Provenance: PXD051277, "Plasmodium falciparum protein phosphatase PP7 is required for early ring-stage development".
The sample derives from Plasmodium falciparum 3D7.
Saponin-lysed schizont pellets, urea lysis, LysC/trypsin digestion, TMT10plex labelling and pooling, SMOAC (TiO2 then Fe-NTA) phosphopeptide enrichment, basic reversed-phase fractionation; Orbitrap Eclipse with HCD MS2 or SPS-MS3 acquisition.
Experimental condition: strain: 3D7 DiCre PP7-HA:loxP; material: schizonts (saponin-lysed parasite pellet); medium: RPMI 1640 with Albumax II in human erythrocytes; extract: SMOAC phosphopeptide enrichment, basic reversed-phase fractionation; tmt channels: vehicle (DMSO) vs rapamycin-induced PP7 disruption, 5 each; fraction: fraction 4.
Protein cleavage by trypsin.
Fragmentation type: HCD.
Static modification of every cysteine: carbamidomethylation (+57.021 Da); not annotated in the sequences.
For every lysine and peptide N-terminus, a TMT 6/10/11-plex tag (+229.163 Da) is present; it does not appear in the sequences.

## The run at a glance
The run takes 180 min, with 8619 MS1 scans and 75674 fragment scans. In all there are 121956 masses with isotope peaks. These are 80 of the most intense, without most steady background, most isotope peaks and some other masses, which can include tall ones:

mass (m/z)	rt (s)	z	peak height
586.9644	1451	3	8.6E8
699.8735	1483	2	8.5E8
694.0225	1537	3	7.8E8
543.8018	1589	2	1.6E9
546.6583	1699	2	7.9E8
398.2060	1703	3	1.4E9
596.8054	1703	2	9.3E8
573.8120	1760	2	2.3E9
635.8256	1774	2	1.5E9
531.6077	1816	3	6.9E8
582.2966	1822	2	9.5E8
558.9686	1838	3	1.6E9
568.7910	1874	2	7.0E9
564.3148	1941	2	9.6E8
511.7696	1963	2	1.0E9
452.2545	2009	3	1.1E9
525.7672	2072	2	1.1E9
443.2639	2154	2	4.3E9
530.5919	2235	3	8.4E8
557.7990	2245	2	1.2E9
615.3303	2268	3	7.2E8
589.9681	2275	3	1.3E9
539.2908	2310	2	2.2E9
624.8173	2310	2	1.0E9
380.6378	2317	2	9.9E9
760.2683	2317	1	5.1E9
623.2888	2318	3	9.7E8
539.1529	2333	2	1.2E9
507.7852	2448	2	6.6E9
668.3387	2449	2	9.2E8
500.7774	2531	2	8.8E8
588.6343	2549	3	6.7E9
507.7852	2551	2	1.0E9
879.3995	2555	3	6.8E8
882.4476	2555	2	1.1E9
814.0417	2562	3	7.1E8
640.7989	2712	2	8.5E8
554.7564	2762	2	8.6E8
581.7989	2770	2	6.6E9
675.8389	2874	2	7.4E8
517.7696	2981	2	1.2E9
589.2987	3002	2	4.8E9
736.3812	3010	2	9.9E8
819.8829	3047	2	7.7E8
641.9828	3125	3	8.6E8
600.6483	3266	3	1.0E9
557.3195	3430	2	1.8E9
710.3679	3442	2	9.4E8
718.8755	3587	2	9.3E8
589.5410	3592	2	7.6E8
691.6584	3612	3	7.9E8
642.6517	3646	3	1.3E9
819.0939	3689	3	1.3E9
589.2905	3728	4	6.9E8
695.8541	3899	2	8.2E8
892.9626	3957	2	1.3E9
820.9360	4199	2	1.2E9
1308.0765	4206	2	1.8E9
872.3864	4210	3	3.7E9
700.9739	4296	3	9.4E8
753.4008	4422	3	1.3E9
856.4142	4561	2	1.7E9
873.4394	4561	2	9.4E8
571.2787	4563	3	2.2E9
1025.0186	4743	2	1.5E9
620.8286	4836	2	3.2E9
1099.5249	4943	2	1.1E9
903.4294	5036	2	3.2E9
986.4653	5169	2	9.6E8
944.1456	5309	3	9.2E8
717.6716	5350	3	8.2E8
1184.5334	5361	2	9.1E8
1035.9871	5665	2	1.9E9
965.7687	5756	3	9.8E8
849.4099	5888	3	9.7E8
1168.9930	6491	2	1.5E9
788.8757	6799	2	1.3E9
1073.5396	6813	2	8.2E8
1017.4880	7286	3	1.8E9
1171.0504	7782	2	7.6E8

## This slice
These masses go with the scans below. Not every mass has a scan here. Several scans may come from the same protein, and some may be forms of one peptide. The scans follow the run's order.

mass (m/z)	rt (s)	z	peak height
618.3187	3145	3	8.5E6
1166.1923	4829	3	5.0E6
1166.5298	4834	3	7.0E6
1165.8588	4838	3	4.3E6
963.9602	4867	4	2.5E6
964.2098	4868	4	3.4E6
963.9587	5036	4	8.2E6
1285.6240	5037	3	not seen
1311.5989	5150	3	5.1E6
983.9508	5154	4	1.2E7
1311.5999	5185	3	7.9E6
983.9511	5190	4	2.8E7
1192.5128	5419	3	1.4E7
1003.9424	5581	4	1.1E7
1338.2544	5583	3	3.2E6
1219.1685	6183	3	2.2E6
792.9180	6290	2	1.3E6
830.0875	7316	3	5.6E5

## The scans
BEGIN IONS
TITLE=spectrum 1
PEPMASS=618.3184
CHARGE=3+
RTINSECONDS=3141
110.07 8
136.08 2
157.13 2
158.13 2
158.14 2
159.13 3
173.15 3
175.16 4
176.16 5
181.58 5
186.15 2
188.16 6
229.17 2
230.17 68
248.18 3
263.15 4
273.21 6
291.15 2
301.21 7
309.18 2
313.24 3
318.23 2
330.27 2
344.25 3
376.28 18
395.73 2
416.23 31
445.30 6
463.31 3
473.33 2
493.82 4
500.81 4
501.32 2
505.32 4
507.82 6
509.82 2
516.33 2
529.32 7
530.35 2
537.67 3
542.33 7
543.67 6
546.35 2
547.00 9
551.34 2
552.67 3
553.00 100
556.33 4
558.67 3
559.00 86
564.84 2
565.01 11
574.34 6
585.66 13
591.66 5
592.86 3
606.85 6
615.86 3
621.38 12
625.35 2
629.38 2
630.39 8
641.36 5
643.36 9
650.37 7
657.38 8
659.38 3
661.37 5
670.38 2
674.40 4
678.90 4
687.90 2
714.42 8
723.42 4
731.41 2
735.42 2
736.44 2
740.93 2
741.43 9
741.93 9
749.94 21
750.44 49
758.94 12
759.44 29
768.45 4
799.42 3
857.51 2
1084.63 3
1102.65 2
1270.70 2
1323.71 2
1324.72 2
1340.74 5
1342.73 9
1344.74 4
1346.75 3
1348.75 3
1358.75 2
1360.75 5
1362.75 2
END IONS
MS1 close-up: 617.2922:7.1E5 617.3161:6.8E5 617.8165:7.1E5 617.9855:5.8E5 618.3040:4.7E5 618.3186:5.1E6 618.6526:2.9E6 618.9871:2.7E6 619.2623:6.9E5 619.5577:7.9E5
Proposed peptide: ADLQKS(+79.97)ES(+79.97)K
Estimated confidence: probable
Interpreted peaks: {"y1": 376.28, "b1": 301.21, "b2": 416.23, "b3": 529.32, "b4": 657.38, "b5++": 507.82, "y2-H3PO4": 445.30, "y3-H3PO4": 574.34, "b6-H3PO4++": 542.33, "b7-H3PO4++": 606.85, "a1": 273.21, "a3": 501.32, "a4": 629.38, "parent-H3PO4+++": 585.66, "intact tag": 230.17}

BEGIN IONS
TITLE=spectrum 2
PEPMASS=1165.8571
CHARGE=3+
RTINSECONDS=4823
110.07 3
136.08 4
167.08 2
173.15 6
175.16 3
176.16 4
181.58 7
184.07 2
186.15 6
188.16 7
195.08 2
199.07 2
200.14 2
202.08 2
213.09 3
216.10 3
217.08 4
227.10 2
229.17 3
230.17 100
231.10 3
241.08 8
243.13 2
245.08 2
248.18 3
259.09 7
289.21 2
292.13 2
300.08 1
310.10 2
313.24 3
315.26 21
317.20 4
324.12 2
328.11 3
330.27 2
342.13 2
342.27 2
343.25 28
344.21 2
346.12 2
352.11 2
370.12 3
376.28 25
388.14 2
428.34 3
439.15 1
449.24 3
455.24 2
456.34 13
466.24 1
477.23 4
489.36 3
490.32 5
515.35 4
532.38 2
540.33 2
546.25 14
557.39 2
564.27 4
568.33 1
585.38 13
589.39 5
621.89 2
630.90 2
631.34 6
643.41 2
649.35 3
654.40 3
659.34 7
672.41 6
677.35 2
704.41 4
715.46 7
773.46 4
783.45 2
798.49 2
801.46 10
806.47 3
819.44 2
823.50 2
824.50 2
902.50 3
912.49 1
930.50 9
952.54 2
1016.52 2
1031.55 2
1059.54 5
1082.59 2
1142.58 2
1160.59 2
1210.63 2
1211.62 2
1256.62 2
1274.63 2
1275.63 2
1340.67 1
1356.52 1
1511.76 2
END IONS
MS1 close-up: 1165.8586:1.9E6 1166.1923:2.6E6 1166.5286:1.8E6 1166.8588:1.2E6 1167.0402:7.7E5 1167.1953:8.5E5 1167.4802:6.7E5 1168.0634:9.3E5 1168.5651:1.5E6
Proposed peptide: IIESEEETNINS(+79.97)DDEEEEEEYQRK
Estimated confidence: secure
Interpreted peaks: {"y1": 376.28, "y2": 532.38, "y4": 823.50, "y5": 952.54, "y7": 1210.63, "b1": 343.25, "b2": 456.34, "b3": 585.38, "b4": 672.41, "b5": 801.46, "b6": 930.50, "b7": 1059.54, "b8": 1160.59, "b9": 1274.63, "y2-NH3": 515.35, "y3-NH3": 643.41, "y4-NH3": 806.47, "b4-H2O": 654.40, "b5-H2O": 783.45, "b6-H2O": 912.49, "b8-H2O": 1142.58, "b9-H2O": 1256.62, "a1": 315.26, "a2": 428.34, "a3": 557.39, "a5": 773.46, "a6": 902.50, "a7": 1031.55, "int(ESE-H2O)": 328.11, "int(ESE)": 346.12, "int(EEE-H2O)": 370.12, "int(EEE)": 388.14, "immonium Y": 136.08, "intact tag": 230.17, "y4 M+1": 824.50, "y7 M+1": 1211.62, "b9 M+1": 1275.63}

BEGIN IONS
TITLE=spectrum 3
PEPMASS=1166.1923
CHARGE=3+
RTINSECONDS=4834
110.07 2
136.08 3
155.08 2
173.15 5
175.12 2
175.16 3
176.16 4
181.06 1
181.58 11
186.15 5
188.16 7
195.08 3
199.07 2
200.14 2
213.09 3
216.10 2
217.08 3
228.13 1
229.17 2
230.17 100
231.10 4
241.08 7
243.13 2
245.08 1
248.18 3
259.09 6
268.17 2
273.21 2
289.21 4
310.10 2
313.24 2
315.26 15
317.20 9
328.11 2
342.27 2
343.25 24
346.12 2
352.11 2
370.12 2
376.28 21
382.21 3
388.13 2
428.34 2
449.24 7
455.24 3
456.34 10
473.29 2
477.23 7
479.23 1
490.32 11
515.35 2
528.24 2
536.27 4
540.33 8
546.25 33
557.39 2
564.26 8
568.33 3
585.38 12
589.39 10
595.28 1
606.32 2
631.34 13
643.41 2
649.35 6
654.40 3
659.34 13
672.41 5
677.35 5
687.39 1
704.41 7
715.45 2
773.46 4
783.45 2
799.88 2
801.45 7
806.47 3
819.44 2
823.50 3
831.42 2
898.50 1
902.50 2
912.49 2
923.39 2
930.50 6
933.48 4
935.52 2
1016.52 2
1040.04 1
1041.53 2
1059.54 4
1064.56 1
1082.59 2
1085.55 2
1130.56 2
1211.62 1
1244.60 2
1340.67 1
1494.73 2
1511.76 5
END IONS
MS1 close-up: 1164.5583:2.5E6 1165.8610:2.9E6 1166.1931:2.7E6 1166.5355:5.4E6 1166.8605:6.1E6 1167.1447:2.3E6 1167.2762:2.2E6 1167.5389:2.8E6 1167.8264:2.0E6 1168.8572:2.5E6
Proposed peptide: IIESEEET(+79.97)NINSDDEEEEEEYQRK isolated at M+1
Estimated confidence: uncertain
Also possible: IIESEEETNINS(+79.97)DDEEEEEEYQRK isolated at M+1 (outside chance)
Positional isomers that this scan does not fully resolve.
Interpreted peaks under the best match: {"y1": 376.28, "y4": 823.50, "b1": 343.25, "b2": 456.34, "b3": 585.38, "b4": 672.41, "b5": 801.45, "b6": 930.50, "b7": 1059.54, "y2-NH3": 515.35, "y3-NH3": 643.41, "y4-NH3": 806.47, "y5-NH3": 935.52, "y6-NH3": 1064.56, "b4-H2O": 654.40, "b5-H2O": 783.45, "b6-H2O": 912.49, "b7-H2O": 1041.53, "a1": 315.26, "a2": 428.34, "a3": 557.39, "a5": 773.46, "a6": 902.50, "int(ESE-H2O)": 328.11, "int(ESE)": 346.12, "int(EEE-H2O)": 370.12, "int(EEE)": 388.13, "immonium Y": 136.08, "intact tag": 230.17}

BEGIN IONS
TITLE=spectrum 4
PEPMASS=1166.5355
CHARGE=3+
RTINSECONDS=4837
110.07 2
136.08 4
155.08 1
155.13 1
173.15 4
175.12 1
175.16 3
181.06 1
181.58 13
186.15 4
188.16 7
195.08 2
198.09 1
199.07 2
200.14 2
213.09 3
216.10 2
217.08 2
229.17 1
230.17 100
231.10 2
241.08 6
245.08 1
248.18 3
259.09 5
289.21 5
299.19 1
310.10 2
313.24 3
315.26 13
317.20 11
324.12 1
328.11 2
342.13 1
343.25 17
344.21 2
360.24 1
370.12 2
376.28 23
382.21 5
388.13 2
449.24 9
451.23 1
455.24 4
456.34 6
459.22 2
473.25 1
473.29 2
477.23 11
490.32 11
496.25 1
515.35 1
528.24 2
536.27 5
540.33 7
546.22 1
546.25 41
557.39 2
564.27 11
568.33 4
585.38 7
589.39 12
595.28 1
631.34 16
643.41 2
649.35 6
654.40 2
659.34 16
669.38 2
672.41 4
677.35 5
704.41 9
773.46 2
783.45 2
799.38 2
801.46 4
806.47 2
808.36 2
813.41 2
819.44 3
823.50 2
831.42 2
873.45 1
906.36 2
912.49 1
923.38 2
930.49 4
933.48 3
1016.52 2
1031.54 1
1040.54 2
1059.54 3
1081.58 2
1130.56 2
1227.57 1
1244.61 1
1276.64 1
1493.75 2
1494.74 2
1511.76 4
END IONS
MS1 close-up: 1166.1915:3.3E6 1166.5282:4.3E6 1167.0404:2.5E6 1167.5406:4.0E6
Proposed peptide: IIESEEET(+79.97)NINSDDEEEEEEYQRK isolated at M+2
Estimated confidence: uncertain
Also possible: IIESEEETNINS(+79.97)DDEEEEEEYQRK isolated at M+2 (outside chance)
Positional isomers that this scan does not fully resolve.
Interpreted peaks under the best match: {"y1": 376.28, "y4": 823.50, "y6": 1081.58, "y10++": 799.38, "b1": 343.25, "b2": 456.34, "b3": 585.38, "b4": 672.41, "b5": 801.46, "b6": 930.49, "b7": 1059.54, "y2-NH3": 515.35, "y3-NH3": 643.41, "y4-NH3": 806.47, "b4-H2O": 654.40, "b5-H2O": 783.45, "b6-H2O": 912.49, "a1": 315.26, "a3": 557.39, "a5": 773.46, "a7": 1031.54, "immonium Y": 136.08, "intact tag": 230.17}

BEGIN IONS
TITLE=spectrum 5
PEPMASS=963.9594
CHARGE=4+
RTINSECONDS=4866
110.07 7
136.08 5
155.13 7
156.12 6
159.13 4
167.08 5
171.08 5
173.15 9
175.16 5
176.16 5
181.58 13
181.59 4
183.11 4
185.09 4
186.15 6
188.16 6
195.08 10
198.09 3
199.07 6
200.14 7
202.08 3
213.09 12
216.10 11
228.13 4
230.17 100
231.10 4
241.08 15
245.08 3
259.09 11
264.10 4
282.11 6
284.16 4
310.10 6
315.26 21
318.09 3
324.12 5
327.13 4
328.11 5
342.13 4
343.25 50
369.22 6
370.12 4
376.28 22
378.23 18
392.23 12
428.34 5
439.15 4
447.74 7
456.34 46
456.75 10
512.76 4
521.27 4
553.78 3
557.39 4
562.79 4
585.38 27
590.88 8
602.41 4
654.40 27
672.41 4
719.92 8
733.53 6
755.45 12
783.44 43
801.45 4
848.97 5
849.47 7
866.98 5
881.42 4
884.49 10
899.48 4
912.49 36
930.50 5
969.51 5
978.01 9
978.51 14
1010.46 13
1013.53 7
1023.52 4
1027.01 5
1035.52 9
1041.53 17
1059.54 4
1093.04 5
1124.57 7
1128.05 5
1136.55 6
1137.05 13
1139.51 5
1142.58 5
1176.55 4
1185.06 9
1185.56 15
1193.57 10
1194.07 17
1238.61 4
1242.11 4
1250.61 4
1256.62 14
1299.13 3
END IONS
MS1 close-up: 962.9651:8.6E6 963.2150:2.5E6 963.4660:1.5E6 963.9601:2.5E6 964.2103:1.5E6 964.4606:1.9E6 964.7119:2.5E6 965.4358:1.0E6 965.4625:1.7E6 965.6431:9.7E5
Compared with scan 2, the neutral mass is about 357.26 Da heavier. The peaks in common include scan 2's b1, b2, b3 and y1.
Proposed peptide: IIES(+79.97)EEETNINSDDEEEEEEYQRKK
Estimated confidence: secure
Interpreted peaks: {"y1": 376.28, "y2": 733.53, "y5++": 590.88, "y7++": 719.92, "y9++": 848.97, "y11++": 978.01, "y12++": 1035.52, "y13++": 1093.04, "y14++": 1136.55, "y15++": 1193.57, "b1": 343.25, "b2": 456.34, "b3": 585.38, "b5": 881.42, "b6": 1010.46, "b7": 1139.51, "y12-NH3++": 1027.01, "y14-NH3++": 1128.05, "y15-NH3++": 1185.06, "b4-H3PO4": 654.40, "b5-H3PO4": 783.44, "b6-H3PO4": 912.49, "b7-H3PO4": 1041.53, "b8-H3PO4": 1142.58, "b9-H3PO4": 1256.62, "a1": 315.26, "a2": 428.34, "a3": 557.39, "int(TN-H2O)": 198.09, "int(NI-CO)": 200.14, "int(NS)": 202.08, "int(ET-H2O)": 213.09, "int(TN)": 216.10, "int(NI)": 228.13, "int(ET)": 231.10, "int(EE-H2O)": 241.08, "int(DE)": 245.08, "int(EE)": 259.09, "int(SDD)": 318.09, "immonium Y": 136.08, "intact tag": 230.17, "y9++ M+1": 849.47, "y11++ M+1": 978.51, "y14++ M+1": 1137.05, "y15-NH3++ M+1": 1185.56, "y15++ M+1": 1194.07}

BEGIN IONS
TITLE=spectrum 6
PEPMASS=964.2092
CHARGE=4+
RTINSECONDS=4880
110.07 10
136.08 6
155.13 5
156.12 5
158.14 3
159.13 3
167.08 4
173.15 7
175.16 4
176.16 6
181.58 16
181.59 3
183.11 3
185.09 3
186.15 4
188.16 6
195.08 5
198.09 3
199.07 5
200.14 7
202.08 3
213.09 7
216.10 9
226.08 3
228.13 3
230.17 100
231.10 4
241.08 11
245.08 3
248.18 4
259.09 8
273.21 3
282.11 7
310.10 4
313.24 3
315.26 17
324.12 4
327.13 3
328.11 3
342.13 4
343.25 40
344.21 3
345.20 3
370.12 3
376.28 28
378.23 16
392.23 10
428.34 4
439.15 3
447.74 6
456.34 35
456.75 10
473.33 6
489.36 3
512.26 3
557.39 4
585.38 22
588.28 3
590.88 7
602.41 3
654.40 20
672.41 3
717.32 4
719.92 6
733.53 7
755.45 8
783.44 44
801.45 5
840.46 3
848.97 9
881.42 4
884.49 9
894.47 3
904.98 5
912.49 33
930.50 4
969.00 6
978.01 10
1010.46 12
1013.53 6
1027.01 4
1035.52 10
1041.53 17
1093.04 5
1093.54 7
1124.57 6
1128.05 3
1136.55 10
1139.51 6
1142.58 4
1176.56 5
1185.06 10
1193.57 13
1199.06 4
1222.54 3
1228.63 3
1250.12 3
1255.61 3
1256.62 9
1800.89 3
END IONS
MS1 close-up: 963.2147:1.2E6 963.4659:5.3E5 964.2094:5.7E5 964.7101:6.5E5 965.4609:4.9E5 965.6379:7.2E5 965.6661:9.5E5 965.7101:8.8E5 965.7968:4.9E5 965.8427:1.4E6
Proposed peptide: IIES(+79.97)EEETNINSDDEEEEEEYQRKK isolated at M+1
Estimated confidence: secure
Interpreted peaks: {"y1": 376.28, "y2": 733.53, "y5++": 590.88, "y7++": 719.92, "y9++": 848.97, "y11++": 978.01, "y12++": 1035.52, "y13++": 1093.04, "y14++": 1136.55, "y15++": 1193.57, "y16++": 1250.12, "b1": 343.25, "b2": 456.34, "b3": 585.38, "b5": 881.42, "b6": 1010.46, "b7": 1139.51, "y9-NH3++": 840.46, "y10-NH3++": 904.98, "y11-H2O++": 969.00, "y12-NH3++": 1027.01, "y14-NH3++": 1128.05, "y15-NH3++": 1185.06, "b4-H3PO4": 654.40, "b5-H3PO4": 783.44, "b6-H3PO4": 912.49, "b7-H3PO4": 1041.53, "b8-H3PO4": 1142.58, "b8-H2O": 1222.54, "b9-H3PO4": 1256.62, "a1": 315.26, "a2": 428.34, "a3": 557.39, "int(TN-H2O)": 198.09, "int(NI-CO)": 200.14, "int(NS)": 202.08, "int(ET-H2O)": 213.09, "int(TN)": 216.10, "int(NI)": 228.13, "int(ET)": 231.10, "int(EE-H2O)": 241.08, "int(DE)": 245.08, "int(EE)": 259.09, "immonium Y": 136.08, "intact tag": 230.17, "y13++ M+1": 1093.54}

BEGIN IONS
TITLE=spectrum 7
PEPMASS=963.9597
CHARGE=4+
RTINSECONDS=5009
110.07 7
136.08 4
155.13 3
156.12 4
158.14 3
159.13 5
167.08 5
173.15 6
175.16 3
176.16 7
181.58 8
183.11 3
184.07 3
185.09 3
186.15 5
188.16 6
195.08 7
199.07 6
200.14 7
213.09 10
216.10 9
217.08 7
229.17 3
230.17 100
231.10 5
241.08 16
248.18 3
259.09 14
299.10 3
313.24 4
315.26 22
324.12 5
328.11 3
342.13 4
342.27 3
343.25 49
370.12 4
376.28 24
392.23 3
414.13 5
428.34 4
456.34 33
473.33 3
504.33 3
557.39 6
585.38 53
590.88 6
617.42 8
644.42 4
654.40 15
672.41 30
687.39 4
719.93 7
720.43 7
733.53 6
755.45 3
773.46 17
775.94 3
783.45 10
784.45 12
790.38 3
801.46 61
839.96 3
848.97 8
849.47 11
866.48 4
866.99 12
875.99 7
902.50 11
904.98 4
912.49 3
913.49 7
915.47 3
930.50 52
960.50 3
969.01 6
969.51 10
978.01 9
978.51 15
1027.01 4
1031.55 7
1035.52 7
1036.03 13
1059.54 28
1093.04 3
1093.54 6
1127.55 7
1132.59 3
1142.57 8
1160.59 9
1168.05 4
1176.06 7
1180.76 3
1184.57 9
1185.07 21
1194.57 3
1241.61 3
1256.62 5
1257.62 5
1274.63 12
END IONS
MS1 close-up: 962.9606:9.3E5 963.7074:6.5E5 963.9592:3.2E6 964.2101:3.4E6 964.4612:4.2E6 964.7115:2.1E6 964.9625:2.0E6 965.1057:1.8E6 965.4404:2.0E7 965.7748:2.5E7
Same precursor as scan 5, but 2 min later. A modification may sit on another residue here, which would move the fragments between the two sites. Shared peaks include that scan's y1, y2, y5++, y7++, y9++, y11++, y12++ and y13++.
Proposed peptide: IIESEEETNINS(+79.97)DDEEEEEEYQRKK
Estimated confidence: secure
Interpreted peaks: {"y1": 376.28, "y2": 733.53, "y5": 1180.76, "y5++": 590.88, "y7++": 719.93, "y8++": 784.45, "y9++": 848.97, "y10++": 913.49, "y11++": 978.01, "y12++": 1035.52, "y13++": 1093.04, "b1": 343.25, "b2": 456.34, "b3": 585.38, "b4": 672.41, "b5": 801.46, "b6": 930.50, "b7": 1059.54, "b8": 1160.59, "b9": 1274.63, "y8-NH3++": 775.94, "y9-H2O++": 839.96, "y10-NH3++": 904.98, "y11-H2O++": 969.01, "y11-NH3++": 969.51, "y12-NH3++": 1027.01, "y14-H3PO4++": 1127.55, "y15-H3PO4++": 1184.57, "b4-H2O": 654.40, "b5-H2O": 783.45, "b6-H2O": 912.49, "b8-H2O": 1142.57, "b9-H2O": 1256.62, "a1": 315.26, "a2": 428.34, "a3": 557.39, "a4": 644.42, "a5": 773.46, "a6": 902.50, "a7": 1031.55, "a8": 1132.59, "int(ES-H2O)": 199.07, "int(ET-H2O)": 213.09, "int(TN)": 216.10, "int(ES)": 217.08, "int(ET)": 231.10, "int(EE-H2O)": 241.08, "int(EE)": 259.09, "immonium Y": 136.08, "intact tag": 230.17, "y7++ M+1": 720.43, "y9++ M+1": 849.47, "y11++ M+1": 978.51, "y12++ M+1": 1036.03, "y13++ M+1": 1093.54, "y15-H3PO4++ M+1": 1185.07, "b9-H2O M+1": 1257.62}

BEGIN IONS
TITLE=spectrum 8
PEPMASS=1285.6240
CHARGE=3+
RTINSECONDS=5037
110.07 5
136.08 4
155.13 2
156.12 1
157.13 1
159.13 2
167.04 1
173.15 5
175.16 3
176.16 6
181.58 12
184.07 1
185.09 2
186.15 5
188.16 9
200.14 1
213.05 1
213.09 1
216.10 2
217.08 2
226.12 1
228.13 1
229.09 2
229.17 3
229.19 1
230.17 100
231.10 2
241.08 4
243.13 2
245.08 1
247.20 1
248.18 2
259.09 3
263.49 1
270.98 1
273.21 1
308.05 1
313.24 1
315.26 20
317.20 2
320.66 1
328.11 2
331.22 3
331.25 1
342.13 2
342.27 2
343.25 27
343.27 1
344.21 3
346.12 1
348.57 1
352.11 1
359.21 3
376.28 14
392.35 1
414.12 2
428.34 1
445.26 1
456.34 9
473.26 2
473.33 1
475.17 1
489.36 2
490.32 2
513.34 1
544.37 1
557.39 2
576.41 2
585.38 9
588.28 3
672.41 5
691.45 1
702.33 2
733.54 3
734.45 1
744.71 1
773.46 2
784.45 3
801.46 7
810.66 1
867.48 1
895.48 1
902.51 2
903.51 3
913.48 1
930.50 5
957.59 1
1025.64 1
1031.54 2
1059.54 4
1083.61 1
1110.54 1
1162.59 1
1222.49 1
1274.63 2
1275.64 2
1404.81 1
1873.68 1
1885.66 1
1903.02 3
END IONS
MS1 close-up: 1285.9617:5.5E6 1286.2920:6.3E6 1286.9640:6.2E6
Proposed peptide: IIESEEETNINS(+79.97)DDEEEEEEYQRKK isolated at M+2
Estimated confidence: favoured
Also possible: IIESEEET(+79.97)NINSDDEEEEEEYQRKK isolated at M+2 (outside chance); IIESEEETNINSDDEEEEEEY(+79.97)QRKK isolated at M+2 (outside chance)
Positional isomers that this scan does not fully resolve.
Interpreted peaks under the best match: {"y1": 376.28, "y2": 733.54, "y8++": 784.45, "y10++": 913.48, "b1": 343.25, "b2": 456.34, "b3": 585.38, "b4": 672.41, "b5": 801.46, "b6": 930.50, "b7": 1059.54, "b9": 1274.63, "a1": 315.26, "a2": 428.34, "a3": 557.39, "a5": 773.46, "a6": 902.51, "a7": 1031.54, "int(ESE-H2O)": 328.11, "int(ESE)": 346.12, "int(ESEE)": 475.17, "immonium Y": 136.08, "intact tag": 230.17, "a6 M+1": 903.51, "b9 M+1": 1275.64}

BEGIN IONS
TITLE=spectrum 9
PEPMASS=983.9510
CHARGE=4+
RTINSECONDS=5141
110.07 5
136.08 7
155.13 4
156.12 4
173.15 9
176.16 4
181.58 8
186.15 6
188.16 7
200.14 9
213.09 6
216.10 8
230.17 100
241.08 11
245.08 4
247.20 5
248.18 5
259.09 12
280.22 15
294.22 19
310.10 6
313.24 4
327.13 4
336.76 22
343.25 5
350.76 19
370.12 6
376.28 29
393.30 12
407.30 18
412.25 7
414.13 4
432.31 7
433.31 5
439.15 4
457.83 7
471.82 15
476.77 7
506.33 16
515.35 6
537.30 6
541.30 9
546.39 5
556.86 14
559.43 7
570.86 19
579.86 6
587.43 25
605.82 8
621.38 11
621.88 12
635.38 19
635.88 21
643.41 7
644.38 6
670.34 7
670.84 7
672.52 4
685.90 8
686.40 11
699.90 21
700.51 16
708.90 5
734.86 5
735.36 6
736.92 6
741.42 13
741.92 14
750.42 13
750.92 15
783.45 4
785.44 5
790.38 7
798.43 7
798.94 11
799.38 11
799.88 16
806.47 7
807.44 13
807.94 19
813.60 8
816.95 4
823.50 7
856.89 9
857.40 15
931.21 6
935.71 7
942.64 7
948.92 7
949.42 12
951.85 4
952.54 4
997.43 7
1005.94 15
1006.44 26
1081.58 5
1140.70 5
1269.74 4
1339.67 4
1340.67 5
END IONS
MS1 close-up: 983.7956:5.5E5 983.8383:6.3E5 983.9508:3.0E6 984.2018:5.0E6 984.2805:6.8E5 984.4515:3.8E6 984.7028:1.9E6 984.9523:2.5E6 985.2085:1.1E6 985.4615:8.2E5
Compared with scan 2, this peptide measures about 437.23 Da heavier. The peaks in common include that scan's y1, y4 and y5.
Proposed peptide: KIIES(+79.97)EEETNINS(+79.97)DDEEEEEEYQRK
Estimated confidence: probable
Also possible: KIIESEEET(+79.97)NINS(+79.97)DDEEEEEEYQRK (outside chance)
Positional isomers that this scan does not fully resolve.
Interpreted peaks under the best match: {"y1": 376.28, "y4": 823.50, "y4++": 412.25, "y5": 952.54, "y5++": 476.77, "y6": 1081.58, "y6++": 541.30, "y7++": 605.82, "y8": 1339.67, "y8++": 670.34, "y9++": 734.86, "y10++": 799.38, "y11++": 856.89, "b1": 587.43, "b1++": 294.22, "b2": 700.51, "b2++": 350.76, "b3": 813.60, "b3++": 407.30, "b4": 942.64, "b4++": 471.82, "y2-NH3": 515.35, "y3-NH3": 643.41, "y4-NH3": 806.47, "y10-H2O++": 790.38, "y13-H3PO4++": 948.92, "y14-H3PO4++": 1005.94, "b5-H3PO4++": 506.33, "b6-H3PO4": 1140.70, "b6-H3PO4++": 570.86, "b7-H3PO4": 1269.74, "b7-H3PO4++": 635.38, "b8-H3PO4++": 699.90, "b9-H3PO4++": 750.42, "b10-H3PO4++": 807.44, "a1": 559.43, "a2": 672.52, "int(TN)": 216.10, "int(EE-H2O)": 241.08, "int(DE)": 245.08, "int(EE)": 259.09, "immonium Y": 136.08, "intact tag": 230.17, "b7-H3PO4++ M+1": 635.88, "y8++ M+1": 670.84, "y9++ M+1": 735.36, "b9-H3PO4++ M+1": 750.92, "y10++ M+1": 799.88, "b10-H3PO4++ M+1": 807.94, "y11++ M+1": 857.40, "y13-H3PO4++ M+1": 949.42, "y14-H3PO4++ M+1": 1006.44, "y8 M+1": 1340.67}

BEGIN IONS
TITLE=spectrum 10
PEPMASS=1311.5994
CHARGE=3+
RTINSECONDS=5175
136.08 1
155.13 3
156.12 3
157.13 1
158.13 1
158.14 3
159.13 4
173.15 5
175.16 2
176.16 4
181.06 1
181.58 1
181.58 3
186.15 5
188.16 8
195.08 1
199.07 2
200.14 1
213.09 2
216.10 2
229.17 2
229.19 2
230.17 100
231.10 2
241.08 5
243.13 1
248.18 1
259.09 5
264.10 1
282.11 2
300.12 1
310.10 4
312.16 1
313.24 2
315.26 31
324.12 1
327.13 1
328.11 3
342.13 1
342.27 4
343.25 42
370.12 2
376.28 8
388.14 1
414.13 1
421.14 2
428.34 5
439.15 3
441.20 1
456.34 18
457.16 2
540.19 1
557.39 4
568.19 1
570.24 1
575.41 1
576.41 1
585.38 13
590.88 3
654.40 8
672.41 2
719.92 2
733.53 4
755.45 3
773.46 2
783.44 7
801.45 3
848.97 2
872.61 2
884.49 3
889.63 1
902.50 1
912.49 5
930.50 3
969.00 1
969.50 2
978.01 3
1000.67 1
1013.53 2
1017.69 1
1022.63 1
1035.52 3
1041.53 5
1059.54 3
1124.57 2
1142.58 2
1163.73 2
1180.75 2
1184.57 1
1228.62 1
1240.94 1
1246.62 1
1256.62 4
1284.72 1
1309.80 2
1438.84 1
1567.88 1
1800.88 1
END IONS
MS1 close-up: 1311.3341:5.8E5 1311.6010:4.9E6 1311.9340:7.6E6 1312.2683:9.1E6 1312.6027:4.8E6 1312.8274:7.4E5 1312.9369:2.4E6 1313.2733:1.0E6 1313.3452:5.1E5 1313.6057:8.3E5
Compared with scan 7, this peptide measures about 79.97 Da heavier. Shared peaks include scan 7's y1, y2, y5, y5++, y7++, y9++, y11++ and y12++.
Proposed peptide: IIESEEET(+79.97)NINS(+79.97)DDEEEEEEYQRKK
Estimated confidence: secure
Interpreted peaks: {"y1": 376.28, "y2": 733.53, "y3": 889.63, "y4": 1017.69, "y5": 1180.75, "y5++": 590.88, "y6": 1309.80, "y7": 1438.84, "y7++": 719.92, "y8": 1567.88, "y9++": 848.97, "y11++": 978.01, "y12++": 1035.52, "b1": 343.25, "b2": 456.34, "b3": 585.38, "b4": 672.41, "b5": 801.45, "b6": 930.50, "b7": 1059.54, "y3-NH3": 872.61, "y4-NH3": 1000.67, "y5-NH3": 1163.73, "y11-H2O++": 969.00, "y11-NH3++": 969.50, "y15-H3PO4++": 1184.57, "b4-H2O": 654.40, "b5-H2O": 783.44, "b6-H2O": 912.49, "b7-H2O": 1041.53, "b8-H3PO4": 1142.58, "b9-H3PO4": 1256.62, "a1": 315.26, "a2": 428.34, "a3": 557.39, "a5": 773.46, "a6": 902.50, "int(EE-CO)": 231.10, "int(EE-H2O)": 241.08, "int(IE)": 243.13, "int(EE)": 259.09, "int(EEE-H2O)": 370.12, "int(EEE)": 388.14, "immonium Y": 136.08, "intact tag": 230.17}

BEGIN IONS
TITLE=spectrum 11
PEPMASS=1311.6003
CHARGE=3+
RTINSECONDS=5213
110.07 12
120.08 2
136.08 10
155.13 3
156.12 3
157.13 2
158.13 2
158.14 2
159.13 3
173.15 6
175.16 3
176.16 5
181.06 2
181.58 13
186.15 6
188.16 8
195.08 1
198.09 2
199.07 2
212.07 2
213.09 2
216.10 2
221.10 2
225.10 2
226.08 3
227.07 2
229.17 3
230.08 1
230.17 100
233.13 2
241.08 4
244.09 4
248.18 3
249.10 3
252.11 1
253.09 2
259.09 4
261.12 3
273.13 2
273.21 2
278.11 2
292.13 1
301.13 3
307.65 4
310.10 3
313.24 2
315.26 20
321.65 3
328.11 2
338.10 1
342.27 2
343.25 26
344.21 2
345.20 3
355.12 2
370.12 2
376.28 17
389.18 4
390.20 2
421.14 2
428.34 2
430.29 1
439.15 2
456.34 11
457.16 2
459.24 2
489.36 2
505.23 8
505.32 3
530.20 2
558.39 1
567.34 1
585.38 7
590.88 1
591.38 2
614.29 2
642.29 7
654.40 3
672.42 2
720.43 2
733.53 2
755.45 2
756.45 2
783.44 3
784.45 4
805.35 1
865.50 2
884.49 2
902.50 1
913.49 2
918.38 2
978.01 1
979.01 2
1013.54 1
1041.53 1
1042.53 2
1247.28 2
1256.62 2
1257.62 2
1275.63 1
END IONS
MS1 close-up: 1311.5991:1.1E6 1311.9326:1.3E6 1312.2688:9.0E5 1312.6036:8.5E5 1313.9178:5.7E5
Same precursor as scan 10. A modification may sit on another residue here, which would move the fragments between the two sites. Shared peaks include that scan's b1, b2, b3, y1, y2, y5++ and y11++.
Proposed peptide: IIES(+79.97)EEETNINS(+79.97)DDEEEEEEYQRKK
Estimated confidence: favoured
Also possible: IIESEEET(+79.97)NINS(+79.97)DDEEEEEEYQRKK (outside chance); IIES(+79.97)EEET(+79.97)NINSDDEEEEEEYQRKK (outside chance)
Positional isomers that this scan does not fully resolve.
Interpreted peaks under the best match: {"y1": 376.28, "y2": 733.53, "y5++": 590.88, "y8++": 784.45, "y10++": 913.49, "y11++": 978.01, "b1": 343.25, "b2": 456.34, "b3": 585.38, "b4-H3PO4": 654.40, "b5-H3PO4": 783.44, "b7-H3PO4": 1041.53, "b9-H3PO4": 1256.62, "a1": 315.26, "a2": 428.34, "immonium Y": 136.08, "intact tag": 230.17, "y5++ M+1": 591.38, "b9-H3PO4 M+1": 1257.62}

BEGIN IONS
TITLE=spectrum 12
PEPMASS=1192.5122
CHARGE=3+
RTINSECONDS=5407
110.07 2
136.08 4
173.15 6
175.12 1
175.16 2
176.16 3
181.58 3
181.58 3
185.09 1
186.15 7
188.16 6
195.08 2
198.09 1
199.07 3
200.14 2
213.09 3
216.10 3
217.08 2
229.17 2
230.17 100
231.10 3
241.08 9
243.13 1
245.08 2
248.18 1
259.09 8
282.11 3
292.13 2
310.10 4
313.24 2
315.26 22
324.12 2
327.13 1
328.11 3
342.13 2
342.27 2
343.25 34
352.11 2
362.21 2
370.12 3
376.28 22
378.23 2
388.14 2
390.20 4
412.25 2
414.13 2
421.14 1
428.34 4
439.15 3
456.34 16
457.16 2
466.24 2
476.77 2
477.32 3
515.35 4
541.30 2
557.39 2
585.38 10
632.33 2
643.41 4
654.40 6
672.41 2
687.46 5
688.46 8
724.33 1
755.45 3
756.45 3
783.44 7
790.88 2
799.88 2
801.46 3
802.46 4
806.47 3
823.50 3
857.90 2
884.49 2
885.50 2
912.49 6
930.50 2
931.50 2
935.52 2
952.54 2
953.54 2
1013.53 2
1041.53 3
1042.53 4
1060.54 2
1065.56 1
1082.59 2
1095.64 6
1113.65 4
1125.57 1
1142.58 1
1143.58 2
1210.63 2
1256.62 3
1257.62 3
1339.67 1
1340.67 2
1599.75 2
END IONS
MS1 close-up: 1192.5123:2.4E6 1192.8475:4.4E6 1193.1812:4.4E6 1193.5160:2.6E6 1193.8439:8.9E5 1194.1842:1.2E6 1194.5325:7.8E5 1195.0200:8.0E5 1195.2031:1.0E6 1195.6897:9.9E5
Against scan 2, this peptide measures about 79.97 Da heavier. Shared peaks include scan 2's b3, b4, b5, b6, y1, y4, y5 and y7.
Proposed peptide: IIESEEET(+79.97)NINS(+79.97)DDEEEEEEYQRK
Estimated confidence: probable
Also possible: IIES(+79.97)EEETNINS(+79.97)DDEEEEEEYQRK (outside chance)
Positional isomers that this scan does not fully resolve.
Interpreted peaks under the best match: {"y1": 376.28, "y4": 823.50, "y4++": 412.25, "y5": 952.54, "y5++": 476.77, "y6++": 541.30, "y7": 1210.63, "y8": 1339.67, "b1": 343.25, "b2": 456.34, "b3": 585.38, "b4": 672.41, "b5": 801.46, "b6": 930.50, "y2-NH3": 515.35, "y3-NH3": 643.41, "y4-NH3": 806.47, "y5-NH3": 935.52, "b4-H2O": 654.40, "b5-H2O": 783.44, "b6-H2O": 912.49, "b7-H2O": 1041.53, "b8-H3PO4": 1142.58, "b9-H3PO4": 1256.62, "a1": 315.26, "a2": 428.34, "a3": 557.39, "int(EEE-H2O)": 370.12, "int(EEE)": 388.14, "immonium Y": 136.08, "intact tag": 230.17, "y5 M+1": 953.54, "b7-H2O M+1": 1042.53, "b9-H3PO4 M+1": 1257.62, "y8 M+1": 1340.67}

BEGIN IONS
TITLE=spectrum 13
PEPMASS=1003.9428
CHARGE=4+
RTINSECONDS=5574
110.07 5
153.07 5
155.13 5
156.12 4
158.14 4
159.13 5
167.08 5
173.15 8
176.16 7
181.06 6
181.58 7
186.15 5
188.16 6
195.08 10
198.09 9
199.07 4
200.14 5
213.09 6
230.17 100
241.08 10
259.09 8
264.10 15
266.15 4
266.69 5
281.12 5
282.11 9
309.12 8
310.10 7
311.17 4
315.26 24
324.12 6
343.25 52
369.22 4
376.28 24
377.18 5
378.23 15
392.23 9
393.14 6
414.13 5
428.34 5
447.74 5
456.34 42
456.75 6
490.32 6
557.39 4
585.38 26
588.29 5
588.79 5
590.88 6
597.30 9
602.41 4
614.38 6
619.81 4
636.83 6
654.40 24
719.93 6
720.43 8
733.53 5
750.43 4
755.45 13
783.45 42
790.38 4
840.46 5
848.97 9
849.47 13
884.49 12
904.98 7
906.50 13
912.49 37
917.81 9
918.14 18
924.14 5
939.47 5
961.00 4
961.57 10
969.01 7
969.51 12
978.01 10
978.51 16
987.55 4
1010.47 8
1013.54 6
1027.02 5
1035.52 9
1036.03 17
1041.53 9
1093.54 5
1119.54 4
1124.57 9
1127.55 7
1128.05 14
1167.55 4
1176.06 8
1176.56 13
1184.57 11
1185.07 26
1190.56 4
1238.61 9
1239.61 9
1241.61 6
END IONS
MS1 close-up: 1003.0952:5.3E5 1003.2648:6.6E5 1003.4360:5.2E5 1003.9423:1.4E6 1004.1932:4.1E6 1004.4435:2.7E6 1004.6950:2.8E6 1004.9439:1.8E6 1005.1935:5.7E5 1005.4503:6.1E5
Compared with scan 10, the neutral mass is about 79.97 Da heavier. Recurring here: scan 10's b3, y1, y2, y5++, y7++, y9++, y11++ and y12++. Moved by the same mass: that scan's b6 to 1010.47.
Proposed peptide: IIES(+79.97)EEET(+79.97)NINS(+79.97)DDEEEEEEYQRKK
Estimated confidence: secure
Interpreted peaks: {"y1": 376.28, "y2": 733.53, "y5++": 590.88, "y7++": 719.93, "y9++": 848.97, "y11++": 978.01, "y12++": 1035.52, "b1": 343.25, "b2": 456.34, "b3": 585.38, "b6": 1010.47, "y9-NH3++": 840.46, "y10-NH3++": 904.98, "y11-H2O++": 969.01, "y11-NH3++": 969.51, "y12-NH3++": 1027.02, "y14-H3PO4++": 1127.55, "y15-H3PO4++": 1184.57, "b4-H3PO4": 654.40, "b5-H3PO4": 783.45, "b6-H3PO4": 912.49, "b7-H3PO4": 1041.53, "a1": 315.26, "a2": 428.34, "a3": 557.39, "intact tag": 230.17, "y7++ M+1": 720.43, "y9++ M+1": 849.47, "y11++ M+1": 978.51, "y12++ M+1": 1036.03, "y14-H3PO4++ M+1": 1128.05, "y15-H3PO4++ M+1": 1185.07}

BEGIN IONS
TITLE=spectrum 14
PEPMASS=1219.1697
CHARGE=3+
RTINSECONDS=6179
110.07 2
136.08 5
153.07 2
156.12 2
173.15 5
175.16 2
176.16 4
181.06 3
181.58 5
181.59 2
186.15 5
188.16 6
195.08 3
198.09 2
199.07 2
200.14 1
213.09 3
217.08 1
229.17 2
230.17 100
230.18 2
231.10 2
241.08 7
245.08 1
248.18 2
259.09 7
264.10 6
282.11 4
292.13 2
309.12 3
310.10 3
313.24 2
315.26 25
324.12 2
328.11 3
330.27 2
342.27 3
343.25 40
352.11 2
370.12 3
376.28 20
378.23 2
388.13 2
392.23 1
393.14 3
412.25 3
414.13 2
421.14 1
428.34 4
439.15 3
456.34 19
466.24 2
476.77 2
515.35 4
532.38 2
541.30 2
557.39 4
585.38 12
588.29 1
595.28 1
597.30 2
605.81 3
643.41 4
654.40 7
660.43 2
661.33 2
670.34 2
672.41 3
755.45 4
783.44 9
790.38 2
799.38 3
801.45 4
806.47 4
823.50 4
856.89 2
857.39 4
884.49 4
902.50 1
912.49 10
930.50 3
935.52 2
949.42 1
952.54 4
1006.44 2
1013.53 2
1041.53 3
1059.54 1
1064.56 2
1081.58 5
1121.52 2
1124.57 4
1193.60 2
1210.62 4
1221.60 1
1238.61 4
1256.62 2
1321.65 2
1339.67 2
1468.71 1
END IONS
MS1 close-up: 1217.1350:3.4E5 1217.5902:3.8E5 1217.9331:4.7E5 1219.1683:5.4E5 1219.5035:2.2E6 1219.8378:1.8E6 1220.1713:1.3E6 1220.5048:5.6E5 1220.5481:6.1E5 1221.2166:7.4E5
Proposed peptide: no confident match

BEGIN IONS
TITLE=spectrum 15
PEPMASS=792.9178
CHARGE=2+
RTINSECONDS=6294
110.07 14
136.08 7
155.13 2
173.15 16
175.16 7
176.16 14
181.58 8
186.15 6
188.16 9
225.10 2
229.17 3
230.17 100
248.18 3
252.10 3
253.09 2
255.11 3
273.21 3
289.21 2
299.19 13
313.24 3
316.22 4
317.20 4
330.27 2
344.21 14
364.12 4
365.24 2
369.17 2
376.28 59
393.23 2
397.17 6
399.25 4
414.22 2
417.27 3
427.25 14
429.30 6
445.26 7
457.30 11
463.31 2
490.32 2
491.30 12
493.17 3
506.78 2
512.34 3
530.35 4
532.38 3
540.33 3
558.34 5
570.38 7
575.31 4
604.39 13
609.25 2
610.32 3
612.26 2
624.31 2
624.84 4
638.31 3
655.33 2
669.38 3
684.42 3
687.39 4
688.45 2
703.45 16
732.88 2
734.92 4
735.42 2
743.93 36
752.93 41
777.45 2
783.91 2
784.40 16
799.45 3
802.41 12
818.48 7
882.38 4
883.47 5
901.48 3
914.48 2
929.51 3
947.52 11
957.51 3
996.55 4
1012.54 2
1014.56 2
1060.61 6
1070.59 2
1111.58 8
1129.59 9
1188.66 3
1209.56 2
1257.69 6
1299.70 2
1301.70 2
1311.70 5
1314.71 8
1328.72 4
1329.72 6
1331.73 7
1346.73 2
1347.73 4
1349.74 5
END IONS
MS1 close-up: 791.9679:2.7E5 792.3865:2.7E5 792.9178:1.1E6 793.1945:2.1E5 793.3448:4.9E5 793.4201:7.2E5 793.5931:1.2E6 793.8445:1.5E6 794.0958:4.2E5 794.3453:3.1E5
Proposed peptide: S(+79.97)QIEDVLDK
Estimated confidence: secure
Interpreted peaks: {"y1": 376.28, "y2": 491.30, "y3": 604.39, "y4": 703.45, "y5": 818.48, "y6": 947.52, "y7": 1060.61, "y8": 1188.66, "b1": 397.17, "b3": 638.31, "b5": 882.38, "b8": 1209.56, "y6-H2O": 929.51, "b2-H3PO4": 427.25, "b3-H3PO4": 540.33, "b4-H3PO4": 669.38, "b6-H3PO4": 883.47, "b7-H3PO4": 996.55, "b8-H3PO4": 1111.58, "a1": 369.17, "a3": 610.32, "parent-H3PO4++": 743.93, "parent-H2O++": 783.91, "parent-NH3++": 784.40, "intact tag": 230.17}

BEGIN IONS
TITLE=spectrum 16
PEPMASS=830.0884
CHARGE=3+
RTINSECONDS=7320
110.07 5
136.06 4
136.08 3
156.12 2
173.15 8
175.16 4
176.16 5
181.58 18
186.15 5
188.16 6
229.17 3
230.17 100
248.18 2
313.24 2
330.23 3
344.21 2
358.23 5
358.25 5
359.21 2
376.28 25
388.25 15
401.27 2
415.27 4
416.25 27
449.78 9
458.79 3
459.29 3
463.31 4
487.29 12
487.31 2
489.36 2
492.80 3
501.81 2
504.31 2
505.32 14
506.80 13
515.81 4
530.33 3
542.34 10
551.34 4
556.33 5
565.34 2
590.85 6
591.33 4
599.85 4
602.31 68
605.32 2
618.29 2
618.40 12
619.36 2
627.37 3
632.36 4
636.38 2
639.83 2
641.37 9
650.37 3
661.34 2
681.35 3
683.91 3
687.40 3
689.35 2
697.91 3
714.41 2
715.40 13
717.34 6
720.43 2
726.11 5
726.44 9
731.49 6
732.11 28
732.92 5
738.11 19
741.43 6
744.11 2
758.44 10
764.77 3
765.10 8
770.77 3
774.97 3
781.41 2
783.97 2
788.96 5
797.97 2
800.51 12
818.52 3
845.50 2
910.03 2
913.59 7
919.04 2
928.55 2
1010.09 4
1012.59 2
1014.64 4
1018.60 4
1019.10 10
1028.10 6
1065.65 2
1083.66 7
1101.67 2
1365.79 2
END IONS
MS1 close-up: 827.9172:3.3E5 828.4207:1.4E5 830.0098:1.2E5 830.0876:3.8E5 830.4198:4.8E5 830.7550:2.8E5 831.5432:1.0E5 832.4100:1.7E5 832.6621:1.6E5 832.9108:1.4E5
Proposed peptide: QKNS(+79.97)NVS(+79.97)TLS(+79.97)LLEK
Estimated confidence: favoured
Also possible: QKNS(+79.97)NVS(+79.97)T(+79.97)LSLLEK (outside chance); QKNS(+79.97)NVST(+79.97)LS(+79.97)LLEK (outside chance)
Positional isomers that this scan does not fully resolve.
Interpreted peaks under the best match: {"y1": 376.28, "y2": 505.32, "y3": 618.40, "y4": 731.49, "b1": 358.23, "b2++": 358.25, "b3++": 415.27, "b6++": 605.32, "y2-H2O": 487.31, "y5-H3PO4": 800.51, "y6-H3PO4": 913.59, "y7-H3PO4": 1014.64, "y8-H3PO4++": 591.33, "b4-H3PO4++": 449.78, "b5-H3PO4": 1012.59, "b5-H3PO4++": 506.80, "b6-H3PO4++": 556.33, "b7-H3PO4++": 639.83, "a1": 330.23, "intact tag": 230.17}

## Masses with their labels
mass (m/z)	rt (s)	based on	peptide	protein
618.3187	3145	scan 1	ADLQKS(+79.97)ES(+79.97)K	Histone chaperone domain-containing protein (Q8IHW3)
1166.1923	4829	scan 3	IIESEEET(+79.97)NINSDDEEEEEEYQRK isolated at M+1 (site uncertain)	Histone chaperone domain-containing protein (Q8IHW3)
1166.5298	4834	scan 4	IIESEEET(+79.97)NINSDDEEEEEEYQRK isolated at M+2 (site uncertain)	Histone chaperone domain-containing protein (Q8IHW3)
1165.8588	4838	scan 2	IIESEEETNINS(+79.97)DDEEEEEEYQRK	Histone chaperone domain-containing protein (Q8IHW3)
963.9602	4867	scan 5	IIES(+79.97)EEETNINSDDEEEEEEYQRKK	Histone chaperone domain-containing protein (Q8IHW3)
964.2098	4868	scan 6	IIES(+79.97)EEETNINSDDEEEEEEYQRKK isolated at M+1	Histone chaperone domain-containing protein (Q8IHW3)
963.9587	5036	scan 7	IIESEEETNINS(+79.97)DDEEEEEEYQRKK	Histone chaperone domain-containing protein (Q8IHW3)
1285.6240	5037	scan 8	IIESEEETNINS(+79.97)DDEEEEEEYQRKK isolated at M+2 (site uncertain)	Histone chaperone domain-containing protein (Q8IHW3)
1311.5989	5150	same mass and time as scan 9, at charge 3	KIIES(+79.97)EEETNINS(+79.97)DDEEEEEEYQRK (site uncertain)	Histone chaperone domain-containing protein (Q8IHW3)
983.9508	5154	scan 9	KIIES(+79.97)EEETNINS(+79.97)DDEEEEEEYQRK (site uncertain)	Histone chaperone domain-containing protein (Q8IHW3)
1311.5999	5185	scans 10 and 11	IIESEEET(+79.97)NINS(+79.97)DDEEEEEEYQRKK	Histone chaperone domain-containing protein (Q8IHW3)
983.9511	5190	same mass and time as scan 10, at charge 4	IIESEEET(+79.97)NINS(+79.97)DDEEEEEEYQRKK	Histone chaperone domain-containing protein (Q8IHW3)
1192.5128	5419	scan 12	IIESEEET(+79.97)NINS(+79.97)DDEEEEEEYQRK (site uncertain)	Histone chaperone domain-containing protein (Q8IHW3)
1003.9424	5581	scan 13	IIES(+79.97)EEET(+79.97)NINS(+79.97)DDEEEEEEYQRKK	Histone chaperone domain-containing protein (Q8IHW3)
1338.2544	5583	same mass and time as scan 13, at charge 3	IIES(+79.97)EEET(+79.97)NINS(+79.97)DDEEEEEEYQRKK	Histone chaperone domain-containing protein (Q8IHW3)
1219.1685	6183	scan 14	unassigned	-
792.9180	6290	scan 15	S(+79.97)QIEDVLDK	Histone chaperone domain-containing protein (Q8IHW3)
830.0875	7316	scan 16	QKNS(+79.97)NVS(+79.97)TLS(+79.97)LLEK (site uncertain)	Histone chaperone domain-containing protein (Q8IHW3)

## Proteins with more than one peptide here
- Scans 1, 2, 3, 4, 5, 6, 7, 8, 9, 10, 11, 12, 13, 15 and 16: 6 peptides of Histone chaperone domain-containing protein (PF3D7_1140200, Q8IHW3). These scans cover residues 8-16, 96-104, 113-138 and 142-155 of its 447 residues.